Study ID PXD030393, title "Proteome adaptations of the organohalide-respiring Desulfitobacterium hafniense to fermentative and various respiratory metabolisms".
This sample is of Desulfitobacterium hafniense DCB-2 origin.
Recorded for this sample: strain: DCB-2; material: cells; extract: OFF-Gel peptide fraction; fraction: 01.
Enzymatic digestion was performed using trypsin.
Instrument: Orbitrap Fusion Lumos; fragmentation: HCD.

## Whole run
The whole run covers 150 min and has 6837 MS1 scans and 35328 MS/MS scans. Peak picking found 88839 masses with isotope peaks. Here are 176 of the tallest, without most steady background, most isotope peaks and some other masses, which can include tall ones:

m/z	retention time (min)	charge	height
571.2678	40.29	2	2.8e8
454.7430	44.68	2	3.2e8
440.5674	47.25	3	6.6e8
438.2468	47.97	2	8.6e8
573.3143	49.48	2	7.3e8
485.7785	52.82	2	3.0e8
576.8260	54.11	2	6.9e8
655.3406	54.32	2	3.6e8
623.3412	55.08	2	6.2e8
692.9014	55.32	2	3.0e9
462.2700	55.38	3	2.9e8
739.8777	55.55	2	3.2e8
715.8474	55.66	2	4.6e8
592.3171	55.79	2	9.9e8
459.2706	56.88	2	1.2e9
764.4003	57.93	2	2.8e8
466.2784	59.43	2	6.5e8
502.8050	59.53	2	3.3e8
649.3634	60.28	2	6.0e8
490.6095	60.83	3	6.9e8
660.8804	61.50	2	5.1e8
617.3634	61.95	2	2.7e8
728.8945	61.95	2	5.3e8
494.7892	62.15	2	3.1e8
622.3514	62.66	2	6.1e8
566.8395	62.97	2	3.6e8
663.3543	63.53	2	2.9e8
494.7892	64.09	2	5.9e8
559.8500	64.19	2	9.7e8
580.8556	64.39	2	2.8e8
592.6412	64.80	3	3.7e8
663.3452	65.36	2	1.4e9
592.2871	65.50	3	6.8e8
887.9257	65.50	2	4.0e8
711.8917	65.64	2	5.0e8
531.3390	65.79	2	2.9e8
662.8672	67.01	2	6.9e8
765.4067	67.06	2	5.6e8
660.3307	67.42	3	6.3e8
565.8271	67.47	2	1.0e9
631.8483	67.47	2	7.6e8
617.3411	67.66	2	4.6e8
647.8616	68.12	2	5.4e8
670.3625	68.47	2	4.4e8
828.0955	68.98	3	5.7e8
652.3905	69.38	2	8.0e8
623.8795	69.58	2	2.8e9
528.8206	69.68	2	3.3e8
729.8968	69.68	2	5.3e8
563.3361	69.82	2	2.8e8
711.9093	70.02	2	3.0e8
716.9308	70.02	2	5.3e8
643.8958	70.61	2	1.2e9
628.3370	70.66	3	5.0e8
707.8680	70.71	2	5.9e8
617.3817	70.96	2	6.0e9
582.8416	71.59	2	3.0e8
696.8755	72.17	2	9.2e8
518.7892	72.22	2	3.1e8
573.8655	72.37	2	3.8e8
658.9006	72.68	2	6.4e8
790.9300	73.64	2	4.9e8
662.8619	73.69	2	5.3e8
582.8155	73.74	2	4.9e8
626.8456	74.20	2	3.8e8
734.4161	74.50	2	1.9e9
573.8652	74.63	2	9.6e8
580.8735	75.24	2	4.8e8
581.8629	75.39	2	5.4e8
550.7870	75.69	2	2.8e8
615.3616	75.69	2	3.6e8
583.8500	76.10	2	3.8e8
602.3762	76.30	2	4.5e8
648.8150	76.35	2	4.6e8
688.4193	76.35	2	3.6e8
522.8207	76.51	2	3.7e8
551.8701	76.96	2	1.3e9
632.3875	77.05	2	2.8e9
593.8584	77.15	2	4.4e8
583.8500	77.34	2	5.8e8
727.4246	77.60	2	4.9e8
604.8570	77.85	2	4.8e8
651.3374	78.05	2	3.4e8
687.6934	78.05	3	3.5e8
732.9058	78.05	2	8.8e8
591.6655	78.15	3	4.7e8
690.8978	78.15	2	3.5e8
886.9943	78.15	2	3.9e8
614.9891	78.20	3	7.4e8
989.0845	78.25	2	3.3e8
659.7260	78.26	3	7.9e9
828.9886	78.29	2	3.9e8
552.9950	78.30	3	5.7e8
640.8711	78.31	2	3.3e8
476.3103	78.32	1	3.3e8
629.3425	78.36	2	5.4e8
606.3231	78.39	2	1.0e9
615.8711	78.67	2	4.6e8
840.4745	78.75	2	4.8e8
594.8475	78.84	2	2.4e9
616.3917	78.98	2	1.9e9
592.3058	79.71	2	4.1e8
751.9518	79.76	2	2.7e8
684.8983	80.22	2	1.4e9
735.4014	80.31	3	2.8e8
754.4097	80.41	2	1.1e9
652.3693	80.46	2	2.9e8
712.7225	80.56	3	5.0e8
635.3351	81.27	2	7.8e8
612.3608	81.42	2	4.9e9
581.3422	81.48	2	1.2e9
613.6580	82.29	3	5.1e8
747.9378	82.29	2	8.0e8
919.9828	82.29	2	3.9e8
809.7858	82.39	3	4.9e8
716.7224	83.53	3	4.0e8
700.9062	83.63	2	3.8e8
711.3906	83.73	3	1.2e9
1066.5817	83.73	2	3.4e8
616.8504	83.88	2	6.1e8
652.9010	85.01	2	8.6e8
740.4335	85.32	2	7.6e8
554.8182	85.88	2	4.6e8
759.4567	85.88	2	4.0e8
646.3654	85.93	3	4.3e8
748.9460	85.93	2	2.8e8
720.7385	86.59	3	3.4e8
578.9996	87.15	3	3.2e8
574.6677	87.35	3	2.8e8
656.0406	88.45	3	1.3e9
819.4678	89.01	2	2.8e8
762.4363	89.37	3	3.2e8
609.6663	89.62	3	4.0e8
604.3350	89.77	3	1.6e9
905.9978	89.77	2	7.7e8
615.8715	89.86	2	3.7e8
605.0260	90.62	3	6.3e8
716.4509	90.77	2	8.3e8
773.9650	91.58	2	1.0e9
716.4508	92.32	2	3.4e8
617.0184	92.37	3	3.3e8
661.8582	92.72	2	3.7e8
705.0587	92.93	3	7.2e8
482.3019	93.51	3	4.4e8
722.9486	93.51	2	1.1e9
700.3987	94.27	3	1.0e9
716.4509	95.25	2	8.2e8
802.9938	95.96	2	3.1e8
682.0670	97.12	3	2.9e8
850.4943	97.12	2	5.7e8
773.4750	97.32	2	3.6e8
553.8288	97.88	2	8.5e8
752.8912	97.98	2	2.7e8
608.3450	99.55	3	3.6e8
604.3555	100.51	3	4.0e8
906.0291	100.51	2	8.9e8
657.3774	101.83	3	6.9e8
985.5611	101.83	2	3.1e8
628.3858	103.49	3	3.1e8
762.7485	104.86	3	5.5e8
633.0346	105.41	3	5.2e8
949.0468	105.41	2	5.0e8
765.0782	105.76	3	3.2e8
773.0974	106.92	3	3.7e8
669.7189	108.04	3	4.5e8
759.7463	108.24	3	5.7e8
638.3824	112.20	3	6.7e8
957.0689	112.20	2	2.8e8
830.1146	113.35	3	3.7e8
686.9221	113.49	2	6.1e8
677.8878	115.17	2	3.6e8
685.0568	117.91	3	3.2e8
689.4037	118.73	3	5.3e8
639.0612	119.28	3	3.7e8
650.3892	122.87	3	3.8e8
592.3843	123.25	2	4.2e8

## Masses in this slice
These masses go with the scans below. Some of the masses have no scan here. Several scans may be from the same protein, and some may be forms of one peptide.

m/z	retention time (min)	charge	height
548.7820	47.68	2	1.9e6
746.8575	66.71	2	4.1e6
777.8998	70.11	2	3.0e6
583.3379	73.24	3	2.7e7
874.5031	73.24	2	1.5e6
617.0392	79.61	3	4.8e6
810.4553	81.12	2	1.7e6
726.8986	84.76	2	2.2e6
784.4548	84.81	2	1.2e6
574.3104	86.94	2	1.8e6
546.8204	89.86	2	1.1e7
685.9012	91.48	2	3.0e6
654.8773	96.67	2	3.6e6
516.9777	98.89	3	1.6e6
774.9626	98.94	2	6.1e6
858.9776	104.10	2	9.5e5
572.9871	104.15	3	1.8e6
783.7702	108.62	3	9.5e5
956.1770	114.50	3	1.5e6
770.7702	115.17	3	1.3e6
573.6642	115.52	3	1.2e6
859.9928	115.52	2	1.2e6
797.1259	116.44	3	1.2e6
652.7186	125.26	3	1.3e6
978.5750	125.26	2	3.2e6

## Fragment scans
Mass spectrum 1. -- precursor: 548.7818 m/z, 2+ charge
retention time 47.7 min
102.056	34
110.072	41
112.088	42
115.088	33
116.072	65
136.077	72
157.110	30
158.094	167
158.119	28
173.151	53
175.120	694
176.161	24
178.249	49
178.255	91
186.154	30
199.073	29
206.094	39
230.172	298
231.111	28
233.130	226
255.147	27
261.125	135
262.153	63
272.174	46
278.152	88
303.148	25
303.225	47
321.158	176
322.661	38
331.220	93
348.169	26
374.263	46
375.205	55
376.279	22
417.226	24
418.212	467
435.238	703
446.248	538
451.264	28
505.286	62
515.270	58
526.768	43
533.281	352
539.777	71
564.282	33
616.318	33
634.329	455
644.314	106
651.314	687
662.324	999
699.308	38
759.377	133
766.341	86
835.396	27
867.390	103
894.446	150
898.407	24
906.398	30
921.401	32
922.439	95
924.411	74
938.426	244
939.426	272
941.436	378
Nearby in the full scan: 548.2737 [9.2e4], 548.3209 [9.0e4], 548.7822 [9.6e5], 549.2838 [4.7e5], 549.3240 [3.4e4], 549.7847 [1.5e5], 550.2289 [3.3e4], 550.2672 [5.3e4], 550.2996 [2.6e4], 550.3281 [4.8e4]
Top candidate: (tmt)-TDSEPYR
Est. probability: 99%
Assigned peaks:
mz,ion
102.06,imm E
112.09,imm R-NH3
136.08,imm Y
157.11,y1-H2O
158.09,y1-NH3
175.12,y1
230.17,tag ion
233.13,internal-PY-CO
261.13,internal-PY
303.23,a1
321.16,y2-NH3
331.22,b1
417.23,y3-H2O
418.21,y3-NH3
435.24,y3
446.25,b2
505.29,a3
515.27,b3-H2O
533.28,b3
539.78,precursor-H2O 2+
564.28,y4
634.33,a4
644.31,b4-H2O
651.31,y5
662.32,b4
759.38,b5
766.34,y6
894.45,a6
922.44,b6

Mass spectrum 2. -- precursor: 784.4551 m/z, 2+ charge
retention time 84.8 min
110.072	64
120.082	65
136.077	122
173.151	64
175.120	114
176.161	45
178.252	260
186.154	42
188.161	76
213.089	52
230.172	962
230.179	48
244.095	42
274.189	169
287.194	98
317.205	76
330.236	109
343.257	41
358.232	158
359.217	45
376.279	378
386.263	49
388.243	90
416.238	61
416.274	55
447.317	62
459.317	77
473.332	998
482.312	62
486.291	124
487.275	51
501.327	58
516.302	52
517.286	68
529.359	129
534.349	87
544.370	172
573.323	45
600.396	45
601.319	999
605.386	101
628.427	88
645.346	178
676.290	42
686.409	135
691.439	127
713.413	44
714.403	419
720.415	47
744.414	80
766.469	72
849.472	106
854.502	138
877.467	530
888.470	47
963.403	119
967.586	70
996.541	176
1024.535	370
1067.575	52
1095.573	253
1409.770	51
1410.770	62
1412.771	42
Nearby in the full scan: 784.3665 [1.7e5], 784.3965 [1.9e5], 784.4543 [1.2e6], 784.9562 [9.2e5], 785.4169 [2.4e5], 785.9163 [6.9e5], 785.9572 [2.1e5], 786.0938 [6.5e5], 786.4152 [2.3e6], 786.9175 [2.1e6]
Top candidate: (tmt)-GAQN(deam)IYFAPK(tmt)
Est. probability: 80%
Other contenders: (tmt)-GAQ(deam)NIYFAPK(tmt) - 15%
These differ only in where the modification sits.
Assigned peaks (top candidate):
mz,ion
120.08,imm F
136.08,imm Y
230.17,tag ion
244.10,internal-QN(deam)
287.19,b1
330.24,a2
358.23,b2
376.28,y1
473.33,y2
486.29,b3
544.37,y3
573.32,a4
601.32,b4
686.41,a5
691.44,y4
714.40,b5
849.47,a6
854.50,y5
877.47,b6
967.59,y6
996.54,a7
1024.54,b7
1067.58,a8
1095.57,b8

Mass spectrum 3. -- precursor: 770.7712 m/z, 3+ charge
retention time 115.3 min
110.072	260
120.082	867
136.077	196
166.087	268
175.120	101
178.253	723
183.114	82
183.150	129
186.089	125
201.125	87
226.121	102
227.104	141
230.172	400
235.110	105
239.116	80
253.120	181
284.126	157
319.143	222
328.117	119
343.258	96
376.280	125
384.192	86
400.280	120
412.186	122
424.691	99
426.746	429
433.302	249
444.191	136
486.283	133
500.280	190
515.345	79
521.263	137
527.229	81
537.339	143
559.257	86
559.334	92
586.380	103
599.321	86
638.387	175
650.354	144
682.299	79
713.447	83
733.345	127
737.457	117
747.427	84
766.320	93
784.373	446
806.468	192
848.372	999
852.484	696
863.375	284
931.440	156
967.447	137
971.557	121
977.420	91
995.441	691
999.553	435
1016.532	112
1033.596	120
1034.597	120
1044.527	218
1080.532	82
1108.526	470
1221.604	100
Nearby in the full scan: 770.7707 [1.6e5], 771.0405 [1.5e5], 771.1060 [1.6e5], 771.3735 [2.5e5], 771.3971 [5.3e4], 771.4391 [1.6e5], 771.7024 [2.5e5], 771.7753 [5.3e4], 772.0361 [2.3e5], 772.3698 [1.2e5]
Top candidate: (tmt)-TLAAYGLGGILADDM(ox)GLGK(tmt)
Est. probability: 90%
Assigned peaks:
mz,ion
136.08,imm Y
230.17,tag ion
376.28,y1
433.30,y2
515.35,b3
586.38,b4
806.47,b6
1033.60,b9
1034.60,b9 isotope

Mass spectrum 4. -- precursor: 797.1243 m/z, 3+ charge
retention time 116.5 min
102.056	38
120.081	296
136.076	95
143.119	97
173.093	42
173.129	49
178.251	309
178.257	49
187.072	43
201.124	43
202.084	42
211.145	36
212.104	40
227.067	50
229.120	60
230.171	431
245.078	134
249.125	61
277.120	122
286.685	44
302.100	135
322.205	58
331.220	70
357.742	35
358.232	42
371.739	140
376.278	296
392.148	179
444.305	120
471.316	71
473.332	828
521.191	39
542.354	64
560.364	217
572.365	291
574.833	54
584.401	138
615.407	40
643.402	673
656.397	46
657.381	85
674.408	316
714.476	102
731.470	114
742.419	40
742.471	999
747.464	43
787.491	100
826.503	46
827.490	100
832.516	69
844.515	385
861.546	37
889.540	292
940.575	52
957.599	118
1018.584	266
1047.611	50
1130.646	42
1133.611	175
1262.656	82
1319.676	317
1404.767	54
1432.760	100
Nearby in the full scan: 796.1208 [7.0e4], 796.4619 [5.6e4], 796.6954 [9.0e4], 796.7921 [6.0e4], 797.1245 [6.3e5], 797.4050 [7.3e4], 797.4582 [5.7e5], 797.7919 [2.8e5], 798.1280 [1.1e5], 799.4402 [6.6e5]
Top candidate: (tmt)-TLQAVFEDEGLIGLNSPK(tmt)
Est. probability: 99%
Assigned peaks:
mz,ion
102.06,imm E
120.08,imm F
187.07,internal-EG
202.08,internal-NS
227.07,internal-ED-H2O
230.17,tag ion
245.08,internal-ED
249.13,internal-FE-CO
277.12,internal-FE
302.10,internal-DEG
331.22,b1
376.28,y1
392.15,internal-FED
444.31,b2
473.33,y2
521.19,internal-FEDE
542.35,y3-H2O
560.36,y3
572.37,b3
615.41,a4
643.40,b4
656.40,y4-H2O
657.38,y4-NH3
674.41,y4
714.48,a5
742.47,b5
787.49,y5
826.50,y6-H2O
827.49,y6-NH3
844.52,y6
861.55,a6
889.54,b6
940.58,y7-NH3
957.60,y7
1018.58,b7
1133.61,b8
1262.66,b9
1319.68,b10
1404.77,a11
1432.76,b11

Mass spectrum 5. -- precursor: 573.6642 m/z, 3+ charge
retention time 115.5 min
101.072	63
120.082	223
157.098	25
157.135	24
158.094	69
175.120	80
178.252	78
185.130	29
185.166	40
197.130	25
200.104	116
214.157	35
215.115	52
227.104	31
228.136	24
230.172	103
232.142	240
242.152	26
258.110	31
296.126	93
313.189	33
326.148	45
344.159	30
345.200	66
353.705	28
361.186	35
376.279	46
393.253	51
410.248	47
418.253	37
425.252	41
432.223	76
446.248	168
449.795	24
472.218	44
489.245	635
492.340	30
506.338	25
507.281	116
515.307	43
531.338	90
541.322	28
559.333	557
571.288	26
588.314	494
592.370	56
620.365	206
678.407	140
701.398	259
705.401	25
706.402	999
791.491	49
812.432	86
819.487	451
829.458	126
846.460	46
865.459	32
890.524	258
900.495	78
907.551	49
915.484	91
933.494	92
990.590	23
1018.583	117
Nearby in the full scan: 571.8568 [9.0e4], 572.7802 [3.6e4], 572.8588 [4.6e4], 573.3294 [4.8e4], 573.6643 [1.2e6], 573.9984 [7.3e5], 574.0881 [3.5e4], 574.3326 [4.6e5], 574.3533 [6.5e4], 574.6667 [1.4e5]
Top candidate: (tmt)-DTLFLAQLVGAEGR
Est. probability: 99%
Assigned peaks:
mz,ion
101.07,imm Q
120.08,imm F
157.10,internal-VG
157.14,internal-LA-CO
158.09,y1-NH3
175.12,y1
185.13,internal-LA
200.10,internal-AQ
214.16,internal-QL-CO
215.12,y2-NH3
228.14,internal-VGA
230.17,tag ion
232.14,y2
242.15,internal-QL
258.11,internal-GAE
313.19,internal-LAQ
344.16,y3-NH3
345.20,b1
361.19,y3
418.25,a2
425.25,y12 3+
432.22,y4
446.25,b2
472.22,y5-NH3
489.25,y5
531.34,a3
541.32,b3-H2O
559.33,b3
571.29,y6-NH3
588.31,y6
678.41,a4
701.40,y7
706.40,b4
791.49,a5
812.43,y8-NH3
819.49,b5
829.46,y8
890.52,b6
900.50,y9
990.59,a7
1018.58,b7

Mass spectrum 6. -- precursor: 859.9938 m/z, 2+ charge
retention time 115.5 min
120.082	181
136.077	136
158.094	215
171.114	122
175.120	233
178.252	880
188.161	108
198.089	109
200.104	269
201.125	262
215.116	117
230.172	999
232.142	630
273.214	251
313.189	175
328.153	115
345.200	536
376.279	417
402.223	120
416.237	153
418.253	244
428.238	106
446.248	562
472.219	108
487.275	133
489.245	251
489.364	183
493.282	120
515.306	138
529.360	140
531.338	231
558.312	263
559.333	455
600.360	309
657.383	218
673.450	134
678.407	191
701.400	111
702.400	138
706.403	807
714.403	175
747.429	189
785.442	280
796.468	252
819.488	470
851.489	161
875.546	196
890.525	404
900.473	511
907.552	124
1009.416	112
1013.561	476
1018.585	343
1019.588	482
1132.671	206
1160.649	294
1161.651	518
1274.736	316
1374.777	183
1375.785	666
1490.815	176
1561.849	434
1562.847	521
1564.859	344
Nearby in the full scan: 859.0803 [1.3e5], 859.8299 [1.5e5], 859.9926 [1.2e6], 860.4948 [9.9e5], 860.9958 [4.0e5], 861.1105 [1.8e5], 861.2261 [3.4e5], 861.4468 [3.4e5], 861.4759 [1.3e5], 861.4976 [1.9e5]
Same neutral mass as scan 5, at another charge and at about the same time. Shared peaks include that scan's b4, b5, b6, b7, y1, y2, y5 and y7.
Top candidate: (tmt)-DTLFLAQLVGAEGR
Est. probability: 99%
Assigned peaks:
mz,ion
120.08,imm F
158.09,y1-NH3
175.12,y1
200.10,internal-AQ
215.12,y2-NH3
230.17,tag ion
232.14,y2
313.19,internal-LAQ
345.20,b1
418.25,a2
428.24,b2-H2O
446.25,b2
472.22,y5-NH3
489.25,y5
531.34,a3
559.33,b3
678.41,a4
701.40,y7
706.40,b4
819.49,b5
890.53,b6
1018.59,b7
1160.65,y11
1374.78,y13

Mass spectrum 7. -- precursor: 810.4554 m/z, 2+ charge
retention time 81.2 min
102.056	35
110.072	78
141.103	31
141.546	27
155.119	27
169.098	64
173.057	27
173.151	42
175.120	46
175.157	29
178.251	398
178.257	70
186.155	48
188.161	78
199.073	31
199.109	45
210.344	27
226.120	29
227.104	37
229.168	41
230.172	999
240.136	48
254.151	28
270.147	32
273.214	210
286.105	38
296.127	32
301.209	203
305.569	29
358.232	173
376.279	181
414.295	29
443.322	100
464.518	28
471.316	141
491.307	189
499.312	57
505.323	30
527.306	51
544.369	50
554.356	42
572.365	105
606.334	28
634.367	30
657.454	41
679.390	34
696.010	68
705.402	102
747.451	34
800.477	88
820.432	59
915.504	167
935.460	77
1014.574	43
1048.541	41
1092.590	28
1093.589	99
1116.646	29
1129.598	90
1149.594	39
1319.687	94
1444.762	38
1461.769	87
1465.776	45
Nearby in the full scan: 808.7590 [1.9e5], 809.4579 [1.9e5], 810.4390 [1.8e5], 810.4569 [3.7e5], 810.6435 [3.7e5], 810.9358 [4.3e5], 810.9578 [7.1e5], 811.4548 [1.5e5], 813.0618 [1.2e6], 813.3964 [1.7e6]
Top candidate: (tmt)-AGITIDDVDK(tmt)D
Est. probability: 99%
Assigned peaks:
mz,ion
230.17,tag ion
273.21,a1
301.21,b1
358.23,b2
443.32,a3
471.32,b3
491.31,y2
544.37,a4
554.36,b4-H2O
572.37,b4
606.33,y3
705.40,y4
800.48,b6
820.43,y5
915.50,b7
935.46,y6
1014.57,b8
1048.54,y7
1129.60,b9
1149.59,y8
1319.69,y10

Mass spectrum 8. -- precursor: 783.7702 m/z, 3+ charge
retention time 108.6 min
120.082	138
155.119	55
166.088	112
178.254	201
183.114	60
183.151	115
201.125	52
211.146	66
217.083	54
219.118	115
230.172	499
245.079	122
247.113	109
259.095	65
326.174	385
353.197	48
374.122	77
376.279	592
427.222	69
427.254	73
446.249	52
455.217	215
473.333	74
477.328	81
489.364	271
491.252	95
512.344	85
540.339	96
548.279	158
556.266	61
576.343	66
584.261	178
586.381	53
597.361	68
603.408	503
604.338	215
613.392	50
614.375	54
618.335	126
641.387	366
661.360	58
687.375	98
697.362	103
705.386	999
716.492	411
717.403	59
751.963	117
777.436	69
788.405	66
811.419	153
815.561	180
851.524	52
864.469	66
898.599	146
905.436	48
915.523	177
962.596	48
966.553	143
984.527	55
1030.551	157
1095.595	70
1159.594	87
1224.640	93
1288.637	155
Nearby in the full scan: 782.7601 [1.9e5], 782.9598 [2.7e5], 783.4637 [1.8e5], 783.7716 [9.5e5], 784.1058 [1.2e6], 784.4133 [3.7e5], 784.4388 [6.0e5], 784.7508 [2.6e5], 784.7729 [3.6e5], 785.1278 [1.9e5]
Top candidate: (tmt)-M(ox)NLTPLDEEVM(ox)VINLK(tmt)
Est. probability: 99%
Assigned peaks:
mz,ion
183.15,internal-PL-CO
211.15,internal-PL
217.08,internal-DE-CO
219.12,internal-VM(ox)-CO
230.17,tag ion
245.08,internal-DE
247.11,internal-VM(ox)
259.10,internal-EE
326.17,internal-PLD
374.12,internal-DEE
376.28,y1
427.22,internal-TPLD
427.25,b2-CH4SO
455.22,internal-PLDE
489.36,y2
491.25,b2
540.34,b3-CH4SO
576.34,a3
584.26,internal-PLDEE
586.38,y3-NH3
603.41,y3
604.34,b3
641.39,b4-CH4SO
687.38,b4-H2O
705.39,b4
716.49,y4
815.56,y5
851.52,b6-CH4SO
898.60,y6-CH4SO
915.52,b6
962.60,y6
966.55,b7-CH4SO
1030.55,b7
1095.60,b8-CH4SO
1159.59,b8
1224.64,b9-CH4SO
1288.64,b9

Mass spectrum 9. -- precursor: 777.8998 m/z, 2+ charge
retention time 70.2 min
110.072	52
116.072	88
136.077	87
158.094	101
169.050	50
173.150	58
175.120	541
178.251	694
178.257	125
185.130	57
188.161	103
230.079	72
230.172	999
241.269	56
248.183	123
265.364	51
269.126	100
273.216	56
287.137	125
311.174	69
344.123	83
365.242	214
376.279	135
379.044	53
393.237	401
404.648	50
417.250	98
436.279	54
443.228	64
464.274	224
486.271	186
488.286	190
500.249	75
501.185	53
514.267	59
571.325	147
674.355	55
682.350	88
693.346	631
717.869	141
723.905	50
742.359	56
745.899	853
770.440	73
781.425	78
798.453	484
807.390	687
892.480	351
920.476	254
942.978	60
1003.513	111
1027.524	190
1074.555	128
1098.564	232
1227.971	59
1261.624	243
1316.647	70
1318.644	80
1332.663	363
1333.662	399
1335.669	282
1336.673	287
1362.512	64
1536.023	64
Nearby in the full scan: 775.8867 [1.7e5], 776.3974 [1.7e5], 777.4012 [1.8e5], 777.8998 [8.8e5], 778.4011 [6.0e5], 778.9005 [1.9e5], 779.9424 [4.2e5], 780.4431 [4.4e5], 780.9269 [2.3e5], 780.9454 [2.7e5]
Top candidate: (tmt)-YANDNIM(ox)AIER
Est. probability: 95%
Assigned peaks:
mz,ion
136.08,imm Y
158.09,y1-NH3
175.12,y1
230.17,tag ion
287.14,y2-NH3
344.12,internal-NDN
365.24,a1
393.24,b1
417.25,y3
436.28,a2
464.27,b2
488.29,y4
571.33,y5-CH4SO
693.35,b4
745.90,precursor-CH4SO 2+
798.45,y7-CH4SO
807.39,b5
892.48,a6
920.48,b6
1003.51,b7-CH4SO
1027.52,y9-CH4SO
1074.56,b8-CH4SO
1098.56,y10-CH4SO

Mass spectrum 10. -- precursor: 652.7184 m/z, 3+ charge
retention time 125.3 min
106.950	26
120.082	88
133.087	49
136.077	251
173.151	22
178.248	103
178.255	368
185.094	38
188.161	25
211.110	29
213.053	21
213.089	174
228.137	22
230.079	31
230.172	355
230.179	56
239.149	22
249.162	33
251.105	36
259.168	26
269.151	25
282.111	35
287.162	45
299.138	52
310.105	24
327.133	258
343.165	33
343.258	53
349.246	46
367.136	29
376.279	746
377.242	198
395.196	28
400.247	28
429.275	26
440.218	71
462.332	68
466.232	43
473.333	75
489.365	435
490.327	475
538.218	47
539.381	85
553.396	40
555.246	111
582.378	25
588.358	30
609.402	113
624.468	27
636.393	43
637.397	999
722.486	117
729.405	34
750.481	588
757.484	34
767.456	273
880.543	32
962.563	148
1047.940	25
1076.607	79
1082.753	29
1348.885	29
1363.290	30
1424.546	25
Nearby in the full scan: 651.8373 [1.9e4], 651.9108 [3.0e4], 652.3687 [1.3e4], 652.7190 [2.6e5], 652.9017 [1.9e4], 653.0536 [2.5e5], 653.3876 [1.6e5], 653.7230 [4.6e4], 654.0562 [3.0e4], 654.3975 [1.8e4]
Top candidate: (tmt)-FLFIPDNLDYLK(tmt)
Est. probability: 99%
Assigned peaks:
mz,ion
120.08,imm F
136.08,imm Y
185.09,internal-PD-CO
213.09,internal-PD
228.14,internal-NL
230.08,internal-DN
230.17,tag ion
327.13,internal-PDN
343.17,internal-DNL
349.25,a1
376.28,y1
377.24,b1
440.22,internal-IPDN
462.33,a2
489.37,y2
490.33,b2
555.25,internal-PDNLD
609.40,a3
637.40,b3
722.49,a4
750.48,b4
767.46,y4
880.54,y5
962.56,b6
1076.61,b7

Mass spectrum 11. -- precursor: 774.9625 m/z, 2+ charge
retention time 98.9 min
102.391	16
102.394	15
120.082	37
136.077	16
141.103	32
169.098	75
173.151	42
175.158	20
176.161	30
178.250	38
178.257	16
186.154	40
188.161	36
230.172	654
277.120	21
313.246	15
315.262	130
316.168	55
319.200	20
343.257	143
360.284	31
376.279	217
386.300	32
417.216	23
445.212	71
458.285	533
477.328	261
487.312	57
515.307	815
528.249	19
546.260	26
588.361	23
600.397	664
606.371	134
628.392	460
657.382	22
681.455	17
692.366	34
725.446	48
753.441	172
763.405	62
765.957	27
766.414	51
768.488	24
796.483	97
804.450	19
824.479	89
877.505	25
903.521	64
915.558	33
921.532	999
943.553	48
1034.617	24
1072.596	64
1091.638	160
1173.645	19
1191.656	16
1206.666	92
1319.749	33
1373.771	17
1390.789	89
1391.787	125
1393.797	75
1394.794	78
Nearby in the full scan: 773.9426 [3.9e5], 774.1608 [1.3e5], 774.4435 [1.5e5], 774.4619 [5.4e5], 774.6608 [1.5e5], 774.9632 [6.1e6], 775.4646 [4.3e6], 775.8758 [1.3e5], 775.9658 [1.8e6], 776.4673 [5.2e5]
Top candidate: (tmt)-LDGIPAFETK(tmt)
Est. probability: 99%
Assigned peaks:
mz,ion
120.08,imm F
141.10,internal-PA-CO
169.10,internal-PA
230.17,tag ion
277.12,internal-FE
315.26,a1
316.17,internal-PAF
343.26,b1
376.28,y1
445.21,internal-PAFE
458.29,b2
477.33,y2
487.31,a3
515.31,b3
546.26,internal-PAFET
588.36,y3-H2O
600.40,a4
606.37,y3
628.39,b4
725.45,b5
753.44,y4
765.96,precursor-H2O 2+
768.49,a6
796.48,b6
824.48,y5
903.52,y6-H2O
915.56,a7
921.53,y6
943.55,b7
1034.62,y7
1072.60,b8
1091.64,y8
1173.65,b9
1206.67,y9

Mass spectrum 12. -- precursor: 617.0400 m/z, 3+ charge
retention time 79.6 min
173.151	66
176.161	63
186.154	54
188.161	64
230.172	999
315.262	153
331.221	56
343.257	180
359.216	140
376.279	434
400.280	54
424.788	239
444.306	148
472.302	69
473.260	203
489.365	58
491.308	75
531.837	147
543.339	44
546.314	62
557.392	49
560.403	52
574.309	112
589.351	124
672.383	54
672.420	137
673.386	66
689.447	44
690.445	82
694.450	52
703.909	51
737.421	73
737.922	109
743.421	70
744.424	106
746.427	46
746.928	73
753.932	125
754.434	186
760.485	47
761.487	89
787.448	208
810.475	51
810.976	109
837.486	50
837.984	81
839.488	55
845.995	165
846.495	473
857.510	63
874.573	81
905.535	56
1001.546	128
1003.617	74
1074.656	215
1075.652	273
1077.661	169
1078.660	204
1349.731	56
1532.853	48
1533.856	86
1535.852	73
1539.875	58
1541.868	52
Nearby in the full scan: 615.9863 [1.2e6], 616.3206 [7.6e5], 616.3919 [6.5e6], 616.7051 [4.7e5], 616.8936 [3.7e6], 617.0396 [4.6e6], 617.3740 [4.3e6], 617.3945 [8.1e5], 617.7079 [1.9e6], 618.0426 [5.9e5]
Top candidate: (tmt)-ITIDDVDK(tmt)DK(tmt)
Est. probability: 99%
Assigned peaks:
mz,ion
230.17,tag ion
315.26,a1
343.26,b1
376.28,y1
424.79,y3 2+
444.31,b2
491.31,y2
531.84,y5 2+
557.39,b3
589.35,y6 2+
672.42,b4
737.42,b9 2+
737.92,b9 2+ isotope
753.93,y9 2+
754.43,y9 2+ isotope
787.45,b5
1001.55,b7

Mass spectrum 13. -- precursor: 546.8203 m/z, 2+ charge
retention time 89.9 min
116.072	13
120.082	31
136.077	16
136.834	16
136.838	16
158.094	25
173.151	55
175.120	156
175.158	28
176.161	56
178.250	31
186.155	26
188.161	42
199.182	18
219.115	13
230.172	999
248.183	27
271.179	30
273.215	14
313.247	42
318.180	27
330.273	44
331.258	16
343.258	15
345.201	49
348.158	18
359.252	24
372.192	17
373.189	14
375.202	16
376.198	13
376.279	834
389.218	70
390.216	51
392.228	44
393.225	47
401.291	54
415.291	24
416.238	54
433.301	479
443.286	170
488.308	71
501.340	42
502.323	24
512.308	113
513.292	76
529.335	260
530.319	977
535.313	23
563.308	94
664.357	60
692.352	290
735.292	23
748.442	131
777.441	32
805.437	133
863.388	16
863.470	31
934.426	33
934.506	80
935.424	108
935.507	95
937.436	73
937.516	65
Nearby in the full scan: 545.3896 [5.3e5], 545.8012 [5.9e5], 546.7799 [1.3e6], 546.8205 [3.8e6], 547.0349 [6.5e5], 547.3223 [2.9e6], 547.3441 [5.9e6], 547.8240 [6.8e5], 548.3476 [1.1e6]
Top candidate: (tmt)-DAFELIR
Est. probability: 95%
Assigned peaks:
mz,ion
120.08,imm F
158.09,y1-NH3
175.12,y1
230.17,tag ion
271.18,y2-NH3
345.20,b1
401.29,y3
416.24,b2
535.31,a3
563.31,b3
664.36,a4
692.35,b4
748.44,y6
777.44,a5
805.44,b5

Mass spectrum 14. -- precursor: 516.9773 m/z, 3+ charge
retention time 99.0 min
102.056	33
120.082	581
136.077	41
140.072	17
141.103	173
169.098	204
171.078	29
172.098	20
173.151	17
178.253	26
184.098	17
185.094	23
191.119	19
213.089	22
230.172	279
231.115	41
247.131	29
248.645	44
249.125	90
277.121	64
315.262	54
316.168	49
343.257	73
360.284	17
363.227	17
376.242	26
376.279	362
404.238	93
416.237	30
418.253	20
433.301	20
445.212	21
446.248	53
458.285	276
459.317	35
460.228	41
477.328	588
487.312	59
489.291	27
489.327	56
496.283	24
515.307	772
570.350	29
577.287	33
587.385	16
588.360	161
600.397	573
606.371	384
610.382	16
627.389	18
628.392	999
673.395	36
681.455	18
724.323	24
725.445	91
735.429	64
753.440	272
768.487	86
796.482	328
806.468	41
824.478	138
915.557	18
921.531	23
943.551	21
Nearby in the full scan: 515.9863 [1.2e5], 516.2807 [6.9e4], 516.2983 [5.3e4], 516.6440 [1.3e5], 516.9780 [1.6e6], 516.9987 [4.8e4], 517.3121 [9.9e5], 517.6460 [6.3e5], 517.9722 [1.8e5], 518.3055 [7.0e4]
The same neutral mass as scan 11, in a different charge state and at about the same time. Recurring here: scan 11's b6, b7, y1, y2, y3, y4, y5 and y6.
Top candidate: (tmt)-LDGIPAFETK(tmt)
Est. probability: 99%
Assigned peaks:
mz,ion
102.06,imm E
120.08,imm F
141.10,internal-PA-CO
169.10,internal-PA
230.17,tag ion
249.13,internal-FE-CO
277.12,internal-FE
315.26,a1
316.17,internal-PAF
343.26,b1
376.28,y1
445.21,internal-PAFE
458.29,b2
459.32,y2-H2O
477.33,y2
487.31,a3
515.31,b3
588.36,y3-H2O
600.40,a4
606.37,y3
610.38,b4-H2O
628.39,b4
725.45,b5
735.43,y4-H2O
753.44,y4
768.49,a6
796.48,b6
806.47,y5-H2O
824.48,y5
915.56,a7
921.53,y6
943.55,b7

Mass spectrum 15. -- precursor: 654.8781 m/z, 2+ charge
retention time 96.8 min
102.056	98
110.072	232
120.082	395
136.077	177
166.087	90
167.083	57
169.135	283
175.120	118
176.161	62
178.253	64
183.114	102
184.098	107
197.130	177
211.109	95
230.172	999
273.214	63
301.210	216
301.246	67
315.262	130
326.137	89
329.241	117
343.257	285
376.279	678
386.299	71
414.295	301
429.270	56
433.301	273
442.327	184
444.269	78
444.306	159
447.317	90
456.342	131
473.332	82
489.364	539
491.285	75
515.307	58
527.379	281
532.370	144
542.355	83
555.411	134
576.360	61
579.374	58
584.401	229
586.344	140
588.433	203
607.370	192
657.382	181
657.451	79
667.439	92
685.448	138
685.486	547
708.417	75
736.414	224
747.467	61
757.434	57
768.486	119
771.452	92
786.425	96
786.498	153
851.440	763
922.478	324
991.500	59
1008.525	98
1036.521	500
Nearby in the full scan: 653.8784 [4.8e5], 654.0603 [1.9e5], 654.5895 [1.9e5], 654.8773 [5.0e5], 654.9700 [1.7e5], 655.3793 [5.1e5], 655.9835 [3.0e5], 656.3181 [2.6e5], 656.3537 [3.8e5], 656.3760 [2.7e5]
Top candidate: (tmt)-AVWAEM(ox)K(tmt)
Est. probability: 60%
Assigned peaks:
mz,ion
273.21,a1
301.21,b1
376.28,y1
586.34,b3
657.38,b4
786.43,b5
991.50,y6-NH3
1008.53,y6

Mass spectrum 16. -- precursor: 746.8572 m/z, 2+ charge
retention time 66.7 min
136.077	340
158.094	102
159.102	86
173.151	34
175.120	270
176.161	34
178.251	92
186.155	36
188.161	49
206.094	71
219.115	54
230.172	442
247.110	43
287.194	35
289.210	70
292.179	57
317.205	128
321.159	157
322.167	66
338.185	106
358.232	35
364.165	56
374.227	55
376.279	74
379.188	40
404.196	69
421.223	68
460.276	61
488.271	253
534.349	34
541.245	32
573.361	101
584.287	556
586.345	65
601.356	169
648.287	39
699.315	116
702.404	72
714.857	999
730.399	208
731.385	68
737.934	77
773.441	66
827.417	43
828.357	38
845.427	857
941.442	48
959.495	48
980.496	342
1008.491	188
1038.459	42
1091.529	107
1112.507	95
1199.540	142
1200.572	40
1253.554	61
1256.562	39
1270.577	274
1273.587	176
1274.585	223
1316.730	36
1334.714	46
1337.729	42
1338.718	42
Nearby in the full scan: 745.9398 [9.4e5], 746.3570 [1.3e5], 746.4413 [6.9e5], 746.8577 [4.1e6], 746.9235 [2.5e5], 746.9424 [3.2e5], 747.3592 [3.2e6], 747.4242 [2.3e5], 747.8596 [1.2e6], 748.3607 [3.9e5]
Top candidate: (tmt)-SGNLEDYM(ox)YR
Est. probability: 99%
Assigned peaks:
mz,ion
136.08,imm Y
158.09,y1-NH3
175.12,y1
230.17,tag ion
289.21,a1
317.21,b1
321.16,y2-NH3
338.19,y2
374.23,b2
421.22,y3-CH4SO
460.28,a3
488.27,b3
573.36,a4
584.29,y4-CH4SO
601.36,b4
648.29,y4
699.32,y5-CH4SO
702.40,a5
714.86,precursor-CH4SO 2+
730.40,b5
827.42,b6-H2O
828.36,y6-CH4SO
845.43,b6
941.44,y7-CH4SO
980.50,a7
1008.49,b7
1091.53,b8-CH4SO
1112.51,y9-CH4SO

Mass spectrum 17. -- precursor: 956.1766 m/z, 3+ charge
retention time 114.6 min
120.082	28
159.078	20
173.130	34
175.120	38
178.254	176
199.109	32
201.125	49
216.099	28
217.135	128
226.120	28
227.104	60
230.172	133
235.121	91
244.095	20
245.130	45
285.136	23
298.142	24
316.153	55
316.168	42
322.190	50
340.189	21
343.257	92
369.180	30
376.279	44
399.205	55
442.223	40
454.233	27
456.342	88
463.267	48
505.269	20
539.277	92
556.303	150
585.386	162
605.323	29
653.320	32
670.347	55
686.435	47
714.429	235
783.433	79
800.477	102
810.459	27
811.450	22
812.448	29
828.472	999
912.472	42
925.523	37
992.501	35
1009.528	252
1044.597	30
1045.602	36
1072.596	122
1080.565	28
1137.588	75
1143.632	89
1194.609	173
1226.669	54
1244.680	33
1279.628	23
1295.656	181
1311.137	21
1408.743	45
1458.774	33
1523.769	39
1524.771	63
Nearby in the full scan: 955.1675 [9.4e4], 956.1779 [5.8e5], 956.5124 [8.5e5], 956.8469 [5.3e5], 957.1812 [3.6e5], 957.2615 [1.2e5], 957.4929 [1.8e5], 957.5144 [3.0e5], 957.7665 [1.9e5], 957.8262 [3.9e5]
Top candidate: (tmt)-LLEENPFATVDITGGAPELNPHFR
Est. probability: 99%
Assigned peaks:
mz,ion
120.08,imm F
159.08,internal-TG
173.13,internal-TV-CO
175.12,y1
199.11,internal-PE-CO
201.13,internal-TV
216.10,internal-TGG
217.14,internal-PF-CO
226.12,internal-GAP
227.10,internal-PE
230.17,tag ion
235.12,internal-PH
244.10,internal-EN
245.13,internal-PF
285.14,internal-HF
298.14,internal-APE
316.15,internal-TVD
316.17,internal-PFA
322.19,y2
340.19,internal-PEL
343.26,b1
442.22,y3-NH3
454.23,internal-PELN
456.34,b2
505.27,y8 2+
539.28,y4-NH3
556.30,y4
585.39,b3
653.32,y5-NH3
670.35,y5
686.44,a4
714.43,b4
783.43,y6
800.48,a5
810.46,b5-H2O
811.45,b5-NH3
828.47,b5
912.47,y7
925.52,b6
992.50,y8-NH3
1009.53,y8
1044.60,a7
1045.60,a7 isotope
1072.60,b7
1080.57,y9
1137.59,y10
1143.63,b8
1194.61,y11
1226.67,b9-H2O
1244.68,b9
1295.66,y12
1408.74,y13
1458.77,b11
1523.77,y14
1524.77,y14 isotope

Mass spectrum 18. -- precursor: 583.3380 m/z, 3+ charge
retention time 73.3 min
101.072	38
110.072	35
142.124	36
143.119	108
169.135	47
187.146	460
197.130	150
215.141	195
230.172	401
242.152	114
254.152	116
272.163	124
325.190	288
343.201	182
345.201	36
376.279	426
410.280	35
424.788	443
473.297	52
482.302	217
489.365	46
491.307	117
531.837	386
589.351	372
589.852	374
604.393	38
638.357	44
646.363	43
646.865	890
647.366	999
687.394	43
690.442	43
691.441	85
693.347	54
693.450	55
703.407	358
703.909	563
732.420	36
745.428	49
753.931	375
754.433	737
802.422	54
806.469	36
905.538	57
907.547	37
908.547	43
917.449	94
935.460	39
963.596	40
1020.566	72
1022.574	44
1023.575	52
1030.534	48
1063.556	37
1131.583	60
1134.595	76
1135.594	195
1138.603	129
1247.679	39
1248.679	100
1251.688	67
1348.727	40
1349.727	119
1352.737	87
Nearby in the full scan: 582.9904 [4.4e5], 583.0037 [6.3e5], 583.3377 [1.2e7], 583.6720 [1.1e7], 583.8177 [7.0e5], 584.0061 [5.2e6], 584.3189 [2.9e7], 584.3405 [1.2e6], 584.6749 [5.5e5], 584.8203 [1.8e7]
Against scan 12, this peptide measures about 101.11 Da lighter. Recurring here: scan 12's y1, y2, y3 2+, y5 2+, y6 2+ and y9 2+. Moved by the same mass: scan 12's b1 to 242.15 (b3 here), b2 to 343.20 (b4 here).
Top candidate: AGITIDDVDK(tmt)DK(tmt)
Est. probability: 99%
Assigned peaks:
mz,ion
101.07,a2
187.15,internal-IT-CO
197.13,internal-IT-H2O
215.14,internal-IT
230.17,tag ion
242.15,b3
254.15,internal-GIT-H2O
272.16,internal-GIT
325.19,b4-H2O
343.20,b4
376.28,y1
424.79,y3 2+
473.30,y2-H2O
482.30,y4 2+
491.31,y2
531.84,y5 2+
589.35,y6 2+
589.85,y6 2+ isotope
638.36,y7-NH3 2+
646.87,y7 2+
647.37,y7 2+ isotope
687.39,internal-DVDK(tmt)
703.41,y8 2+
703.91,y8 2+ isotope
753.93,y9 2+
963.60,y4

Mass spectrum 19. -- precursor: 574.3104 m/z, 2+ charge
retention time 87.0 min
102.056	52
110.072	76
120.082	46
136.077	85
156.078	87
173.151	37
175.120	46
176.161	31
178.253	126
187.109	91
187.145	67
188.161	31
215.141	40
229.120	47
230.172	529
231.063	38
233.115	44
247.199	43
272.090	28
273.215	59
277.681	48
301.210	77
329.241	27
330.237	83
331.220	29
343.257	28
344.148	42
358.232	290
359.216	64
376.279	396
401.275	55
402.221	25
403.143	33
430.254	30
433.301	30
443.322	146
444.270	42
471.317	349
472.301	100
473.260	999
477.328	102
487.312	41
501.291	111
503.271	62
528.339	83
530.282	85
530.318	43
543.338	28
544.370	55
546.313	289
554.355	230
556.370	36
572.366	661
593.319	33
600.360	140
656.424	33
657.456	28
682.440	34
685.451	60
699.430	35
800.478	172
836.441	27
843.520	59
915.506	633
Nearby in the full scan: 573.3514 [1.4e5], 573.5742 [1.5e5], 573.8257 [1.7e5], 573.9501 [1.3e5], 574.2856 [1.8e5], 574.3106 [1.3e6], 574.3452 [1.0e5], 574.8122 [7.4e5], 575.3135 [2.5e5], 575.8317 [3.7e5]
Relative to scan 7, the neutral mass is about 472.29 Da lighter. Recurring here: that scan's b1, b2, b3, b4, b6 and b7. Moved by the same mass: that scan's y4 to 233.12 (y2 here).
Top candidate: (tmt)-AGITIDDVD
Est. probability: 99%
Assigned peaks:
mz,ion
230.17,tag ion
233.12,y2
273.22,a1
301.21,b1
330.24,a2
344.15,internal-IDD
358.23,b2
443.32,a3
471.32,b3
544.37,a4
554.36,b4-H2O
572.37,b4
657.46,a5
685.45,b5
800.48,b6
915.51,b7

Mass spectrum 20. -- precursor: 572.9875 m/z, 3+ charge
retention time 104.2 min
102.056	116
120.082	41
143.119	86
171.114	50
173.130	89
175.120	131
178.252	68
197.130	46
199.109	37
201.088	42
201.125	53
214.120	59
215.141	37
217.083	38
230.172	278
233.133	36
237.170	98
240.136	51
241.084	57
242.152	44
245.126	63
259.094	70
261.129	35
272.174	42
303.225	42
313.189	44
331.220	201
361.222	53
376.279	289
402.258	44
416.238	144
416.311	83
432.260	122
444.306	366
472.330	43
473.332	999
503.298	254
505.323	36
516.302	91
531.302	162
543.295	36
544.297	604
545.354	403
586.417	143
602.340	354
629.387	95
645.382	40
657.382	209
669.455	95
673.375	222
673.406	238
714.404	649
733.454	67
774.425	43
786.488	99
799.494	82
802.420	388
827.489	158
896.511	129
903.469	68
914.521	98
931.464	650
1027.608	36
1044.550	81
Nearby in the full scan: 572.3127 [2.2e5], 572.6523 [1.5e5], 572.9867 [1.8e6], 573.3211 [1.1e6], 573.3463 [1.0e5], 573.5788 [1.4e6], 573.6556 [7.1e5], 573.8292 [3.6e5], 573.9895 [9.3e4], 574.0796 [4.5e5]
Top candidate: (tmt)-TAEAAEEIVAAAVSR
Est. probability: 99%
Assigned peaks:
mz,ion
102.06,imm E
175.12,y1
214.12,internal-AAA
230.17,tag ion
242.15,internal-VAA
245.13,y2-NH3
303.23,a1
313.19,internal-VAAA
331.22,b1
361.22,y3
402.26,b2
432.26,y4
503.30,y5
531.30,b3
602.34,b4
645.38,a5
673.38,b5
673.41,y7
774.43,a6
786.49,y8
802.42,b6
903.47,a7
931.46,b7
1044.55,b8
Probable co-eluting peptide: (tmt)-GEQIGISLTDSNLM(ox)LPK(tmt) [z=4] - y1 376.28, b2 416.24, y2 473.33, b3 544.30, y3 586.42, b4 657.38, b5 714.40, y4 733.45, b6 827.49, b7 914.52, b8 1027.61

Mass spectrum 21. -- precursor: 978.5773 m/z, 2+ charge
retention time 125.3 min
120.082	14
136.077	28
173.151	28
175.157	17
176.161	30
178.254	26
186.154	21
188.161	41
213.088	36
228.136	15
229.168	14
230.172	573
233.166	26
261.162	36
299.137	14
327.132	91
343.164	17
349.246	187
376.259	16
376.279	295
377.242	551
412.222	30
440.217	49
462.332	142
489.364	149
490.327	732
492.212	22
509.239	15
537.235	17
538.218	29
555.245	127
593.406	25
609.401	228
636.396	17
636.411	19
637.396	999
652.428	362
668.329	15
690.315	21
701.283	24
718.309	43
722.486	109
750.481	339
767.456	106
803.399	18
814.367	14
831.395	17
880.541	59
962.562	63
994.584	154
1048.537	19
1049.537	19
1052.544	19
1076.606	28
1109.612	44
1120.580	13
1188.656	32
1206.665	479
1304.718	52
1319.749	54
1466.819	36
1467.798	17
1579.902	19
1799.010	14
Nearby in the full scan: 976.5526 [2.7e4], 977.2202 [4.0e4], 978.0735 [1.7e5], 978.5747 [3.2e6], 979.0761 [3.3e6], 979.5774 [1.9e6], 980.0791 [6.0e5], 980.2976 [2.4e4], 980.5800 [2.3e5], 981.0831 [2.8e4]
The same neutral mass as scan 10, at another charge and at about the same time. Recurring here: that scan's b3, b4, b6, b7, y1, y2, y4 and y5.
Top candidate: (tmt)-FLFIPDNLDYLK(tmt)
Est. probability: 99%
Assigned peaks:
mz,ion
120.08,imm F
136.08,imm Y
213.09,internal-PD
228.14,internal-NL
230.17,tag ion
233.17,internal-LF-CO
261.16,internal-LF
327.13,internal-PDN
343.16,internal-DNL
349.25,a1
376.28,y1
377.24,b1
440.22,internal-IPDN
462.33,a2
489.36,y2
490.33,b2
555.25,internal-PDNLD
609.40,a3
637.40,b3
652.43,y3
718.31,internal-PDNLDY
722.49,a4
750.48,b4
767.46,y4
880.54,y5
962.56,b6
994.58,y6
1076.61,b7
1109.61,y7
1188.66,y8-H2O
1206.67,y8
1304.72,b9
1319.75,y9
1466.82,y10
1579.90,y11

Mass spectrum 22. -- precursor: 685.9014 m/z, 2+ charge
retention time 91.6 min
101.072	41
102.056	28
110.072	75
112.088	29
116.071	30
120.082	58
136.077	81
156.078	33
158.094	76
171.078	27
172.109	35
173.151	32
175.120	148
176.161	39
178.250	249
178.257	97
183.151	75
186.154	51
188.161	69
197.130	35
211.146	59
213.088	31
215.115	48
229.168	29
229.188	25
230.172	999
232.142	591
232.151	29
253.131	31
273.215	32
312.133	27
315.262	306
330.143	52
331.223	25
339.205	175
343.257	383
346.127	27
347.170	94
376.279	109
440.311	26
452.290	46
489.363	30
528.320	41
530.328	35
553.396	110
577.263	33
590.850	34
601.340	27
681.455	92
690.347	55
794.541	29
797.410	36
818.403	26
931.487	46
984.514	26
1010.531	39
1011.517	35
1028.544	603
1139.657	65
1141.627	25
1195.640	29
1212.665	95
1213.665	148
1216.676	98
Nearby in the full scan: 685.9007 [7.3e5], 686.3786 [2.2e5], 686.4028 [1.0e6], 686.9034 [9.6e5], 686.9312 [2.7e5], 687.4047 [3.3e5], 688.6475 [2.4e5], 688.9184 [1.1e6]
Top candidate: (tmt)-LPLQLTEDGR
Est. probability: 99%
Assigned peaks:
mz,ion
101.07,imm Q
102.06,imm E
112.09,imm R-NH3
158.09,y1-NH3
175.12,y1
183.15,internal-PL-CO
211.15,internal-PL
215.12,y2-NH3
230.17,tag ion
232.14,y2
315.26,a1
330.14,y3-NH3
339.21,internal-PLQ
343.26,b1
346.13,internal-TED
347.17,y3
440.31,b2
452.29,internal-PLQL
553.40,b3
577.26,y5
681.46,b4
690.35,y6
794.54,b5
818.40,y7
931.49,y8
1010.53,y9-H2O
1011.52,y9-NH3
1028.54,y9
1139.66,b8

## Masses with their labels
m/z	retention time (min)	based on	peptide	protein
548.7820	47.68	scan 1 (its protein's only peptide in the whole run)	(tmt)-TDSEPYR	Peptidase M56 BlaR1 (B8FR59) (rests on one peptide)
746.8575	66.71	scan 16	(tmt)-SGNLEDYM(ox)YR	Radical SAM domain protein (B8FS89)
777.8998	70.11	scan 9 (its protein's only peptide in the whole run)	(tmt)-YANDNIM(ox)AIER	Transcriptional regulator, GntR family (B8FXN5) (rests on one peptide)
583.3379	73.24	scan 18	AGITIDDVDK(tmt)DK(tmt)	Putative cell wall binding repeat 2-containing protein (B8FWI6)
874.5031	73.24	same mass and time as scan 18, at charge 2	AGITIDDVDK(tmt)DK(tmt)	Putative cell wall binding repeat 2-containing protein (B8FWI6)
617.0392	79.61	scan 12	(tmt)-ITIDDVDK(tmt)DK(tmt)	Putative cell wall binding repeat 2-containing protein (B8FWI6)
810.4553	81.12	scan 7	(tmt)-AGITIDDVDK(tmt)D	Putative cell wall binding repeat 2-containing protein (B8FWI6)
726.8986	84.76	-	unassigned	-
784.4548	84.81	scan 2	(tmt)-GAQN(deam)IYFAPK(tmt) (site uncertain)	Putative cell wall binding repeat 2-containing protein (B8FWI6)
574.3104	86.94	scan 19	(tmt)-AGITIDDVD	Putative cell wall binding repeat 2-containing protein (B8FWI6)
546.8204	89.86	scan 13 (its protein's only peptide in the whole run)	(tmt)-DAFELIR	Cobalamin B12-binding domain protein (B8FZI0) (rests on one peptide)
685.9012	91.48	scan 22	(tmt)-LPLQLTEDGR	Non-specific serine/threonine protein kinase (B8FUB3)
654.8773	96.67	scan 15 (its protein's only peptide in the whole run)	(tmt)-AVWAEM(ox)K(tmt) (uncertain)	Prokaryotic membrane lipoprotein lipid attachment site profile (Q24VX3), if the peptide is right (rests on one peptide)
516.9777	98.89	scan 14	(tmt)-LDGIPAFETK(tmt)	Radical SAM domain protein (B8FS89)
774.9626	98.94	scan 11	(tmt)-LDGIPAFETK(tmt)	Radical SAM domain protein (B8FS89)
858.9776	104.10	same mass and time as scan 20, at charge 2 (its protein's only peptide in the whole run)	(tmt)-TAEAAEEIVAAAVSR	histidine kinase (B8FXM5) (rests on one peptide)
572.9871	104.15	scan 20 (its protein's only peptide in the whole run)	(tmt)-TAEAAEEIVAAAVSR	histidine kinase (B8FXM5) (rests on one peptide)
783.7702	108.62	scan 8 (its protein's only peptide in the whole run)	(tmt)-M(ox)NLTPLDEEVM(ox)VINLK(tmt)	PhoH family protein (B8FQT2) (rests on one peptide)
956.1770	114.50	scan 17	(tmt)-LLEENPFATVDITGGAPELNPHFR	Radical SAM domain protein (B8FS89)
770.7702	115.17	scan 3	(tmt)-TLAAYGLGGILADDM(ox)GLGK(tmt)	Non-specific serine/threonine protein kinase (B8FUB3)
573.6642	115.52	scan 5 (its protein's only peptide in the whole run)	(tmt)-DTLFLAQLVGAEGR	Putative rRNA methylase (B8FQ42) (rests on one peptide)
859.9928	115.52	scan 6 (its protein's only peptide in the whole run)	(tmt)-DTLFLAQLVGAEGR	Putative rRNA methylase (B8FQ42) (rests on one peptide)
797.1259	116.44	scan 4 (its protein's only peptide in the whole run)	(tmt)-TLQAVFEDEGLIGLNSPK(tmt)	Nucleotidyltransferase substrate binding protein, HI0074 family (B8G1P2) (rests on one peptide)
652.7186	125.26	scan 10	(tmt)-FLFIPDNLDYLK(tmt)	DegV family protein (B8FTI0)
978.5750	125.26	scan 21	(tmt)-FLFIPDNLDYLK(tmt)	DegV family protein (B8FTI0)

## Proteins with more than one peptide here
- Scans 2, 7, 12, 18 and 19: 5 peptides of Putative cell wall binding repeat 2-containing protein (Dhaf_4483, B8FWI6). These scans cover residues 1023-1034 and 1063-1072 of its 1135 residues.
- Scans 3 and 22: 2 peptides of Non-specific serine/threonine protein kinase (Dhaf_2499, B8FUB3). These scans cover residues 295-304 and 635-653 of its 1082 residues.
- Scans 11, 14, 16 and 17: 3 peptides of Radical SAM domain protein (Dhaf_3861, B8FS89). These scans cover residues 9-18, 72-95 and 235-244 of its 327 residues.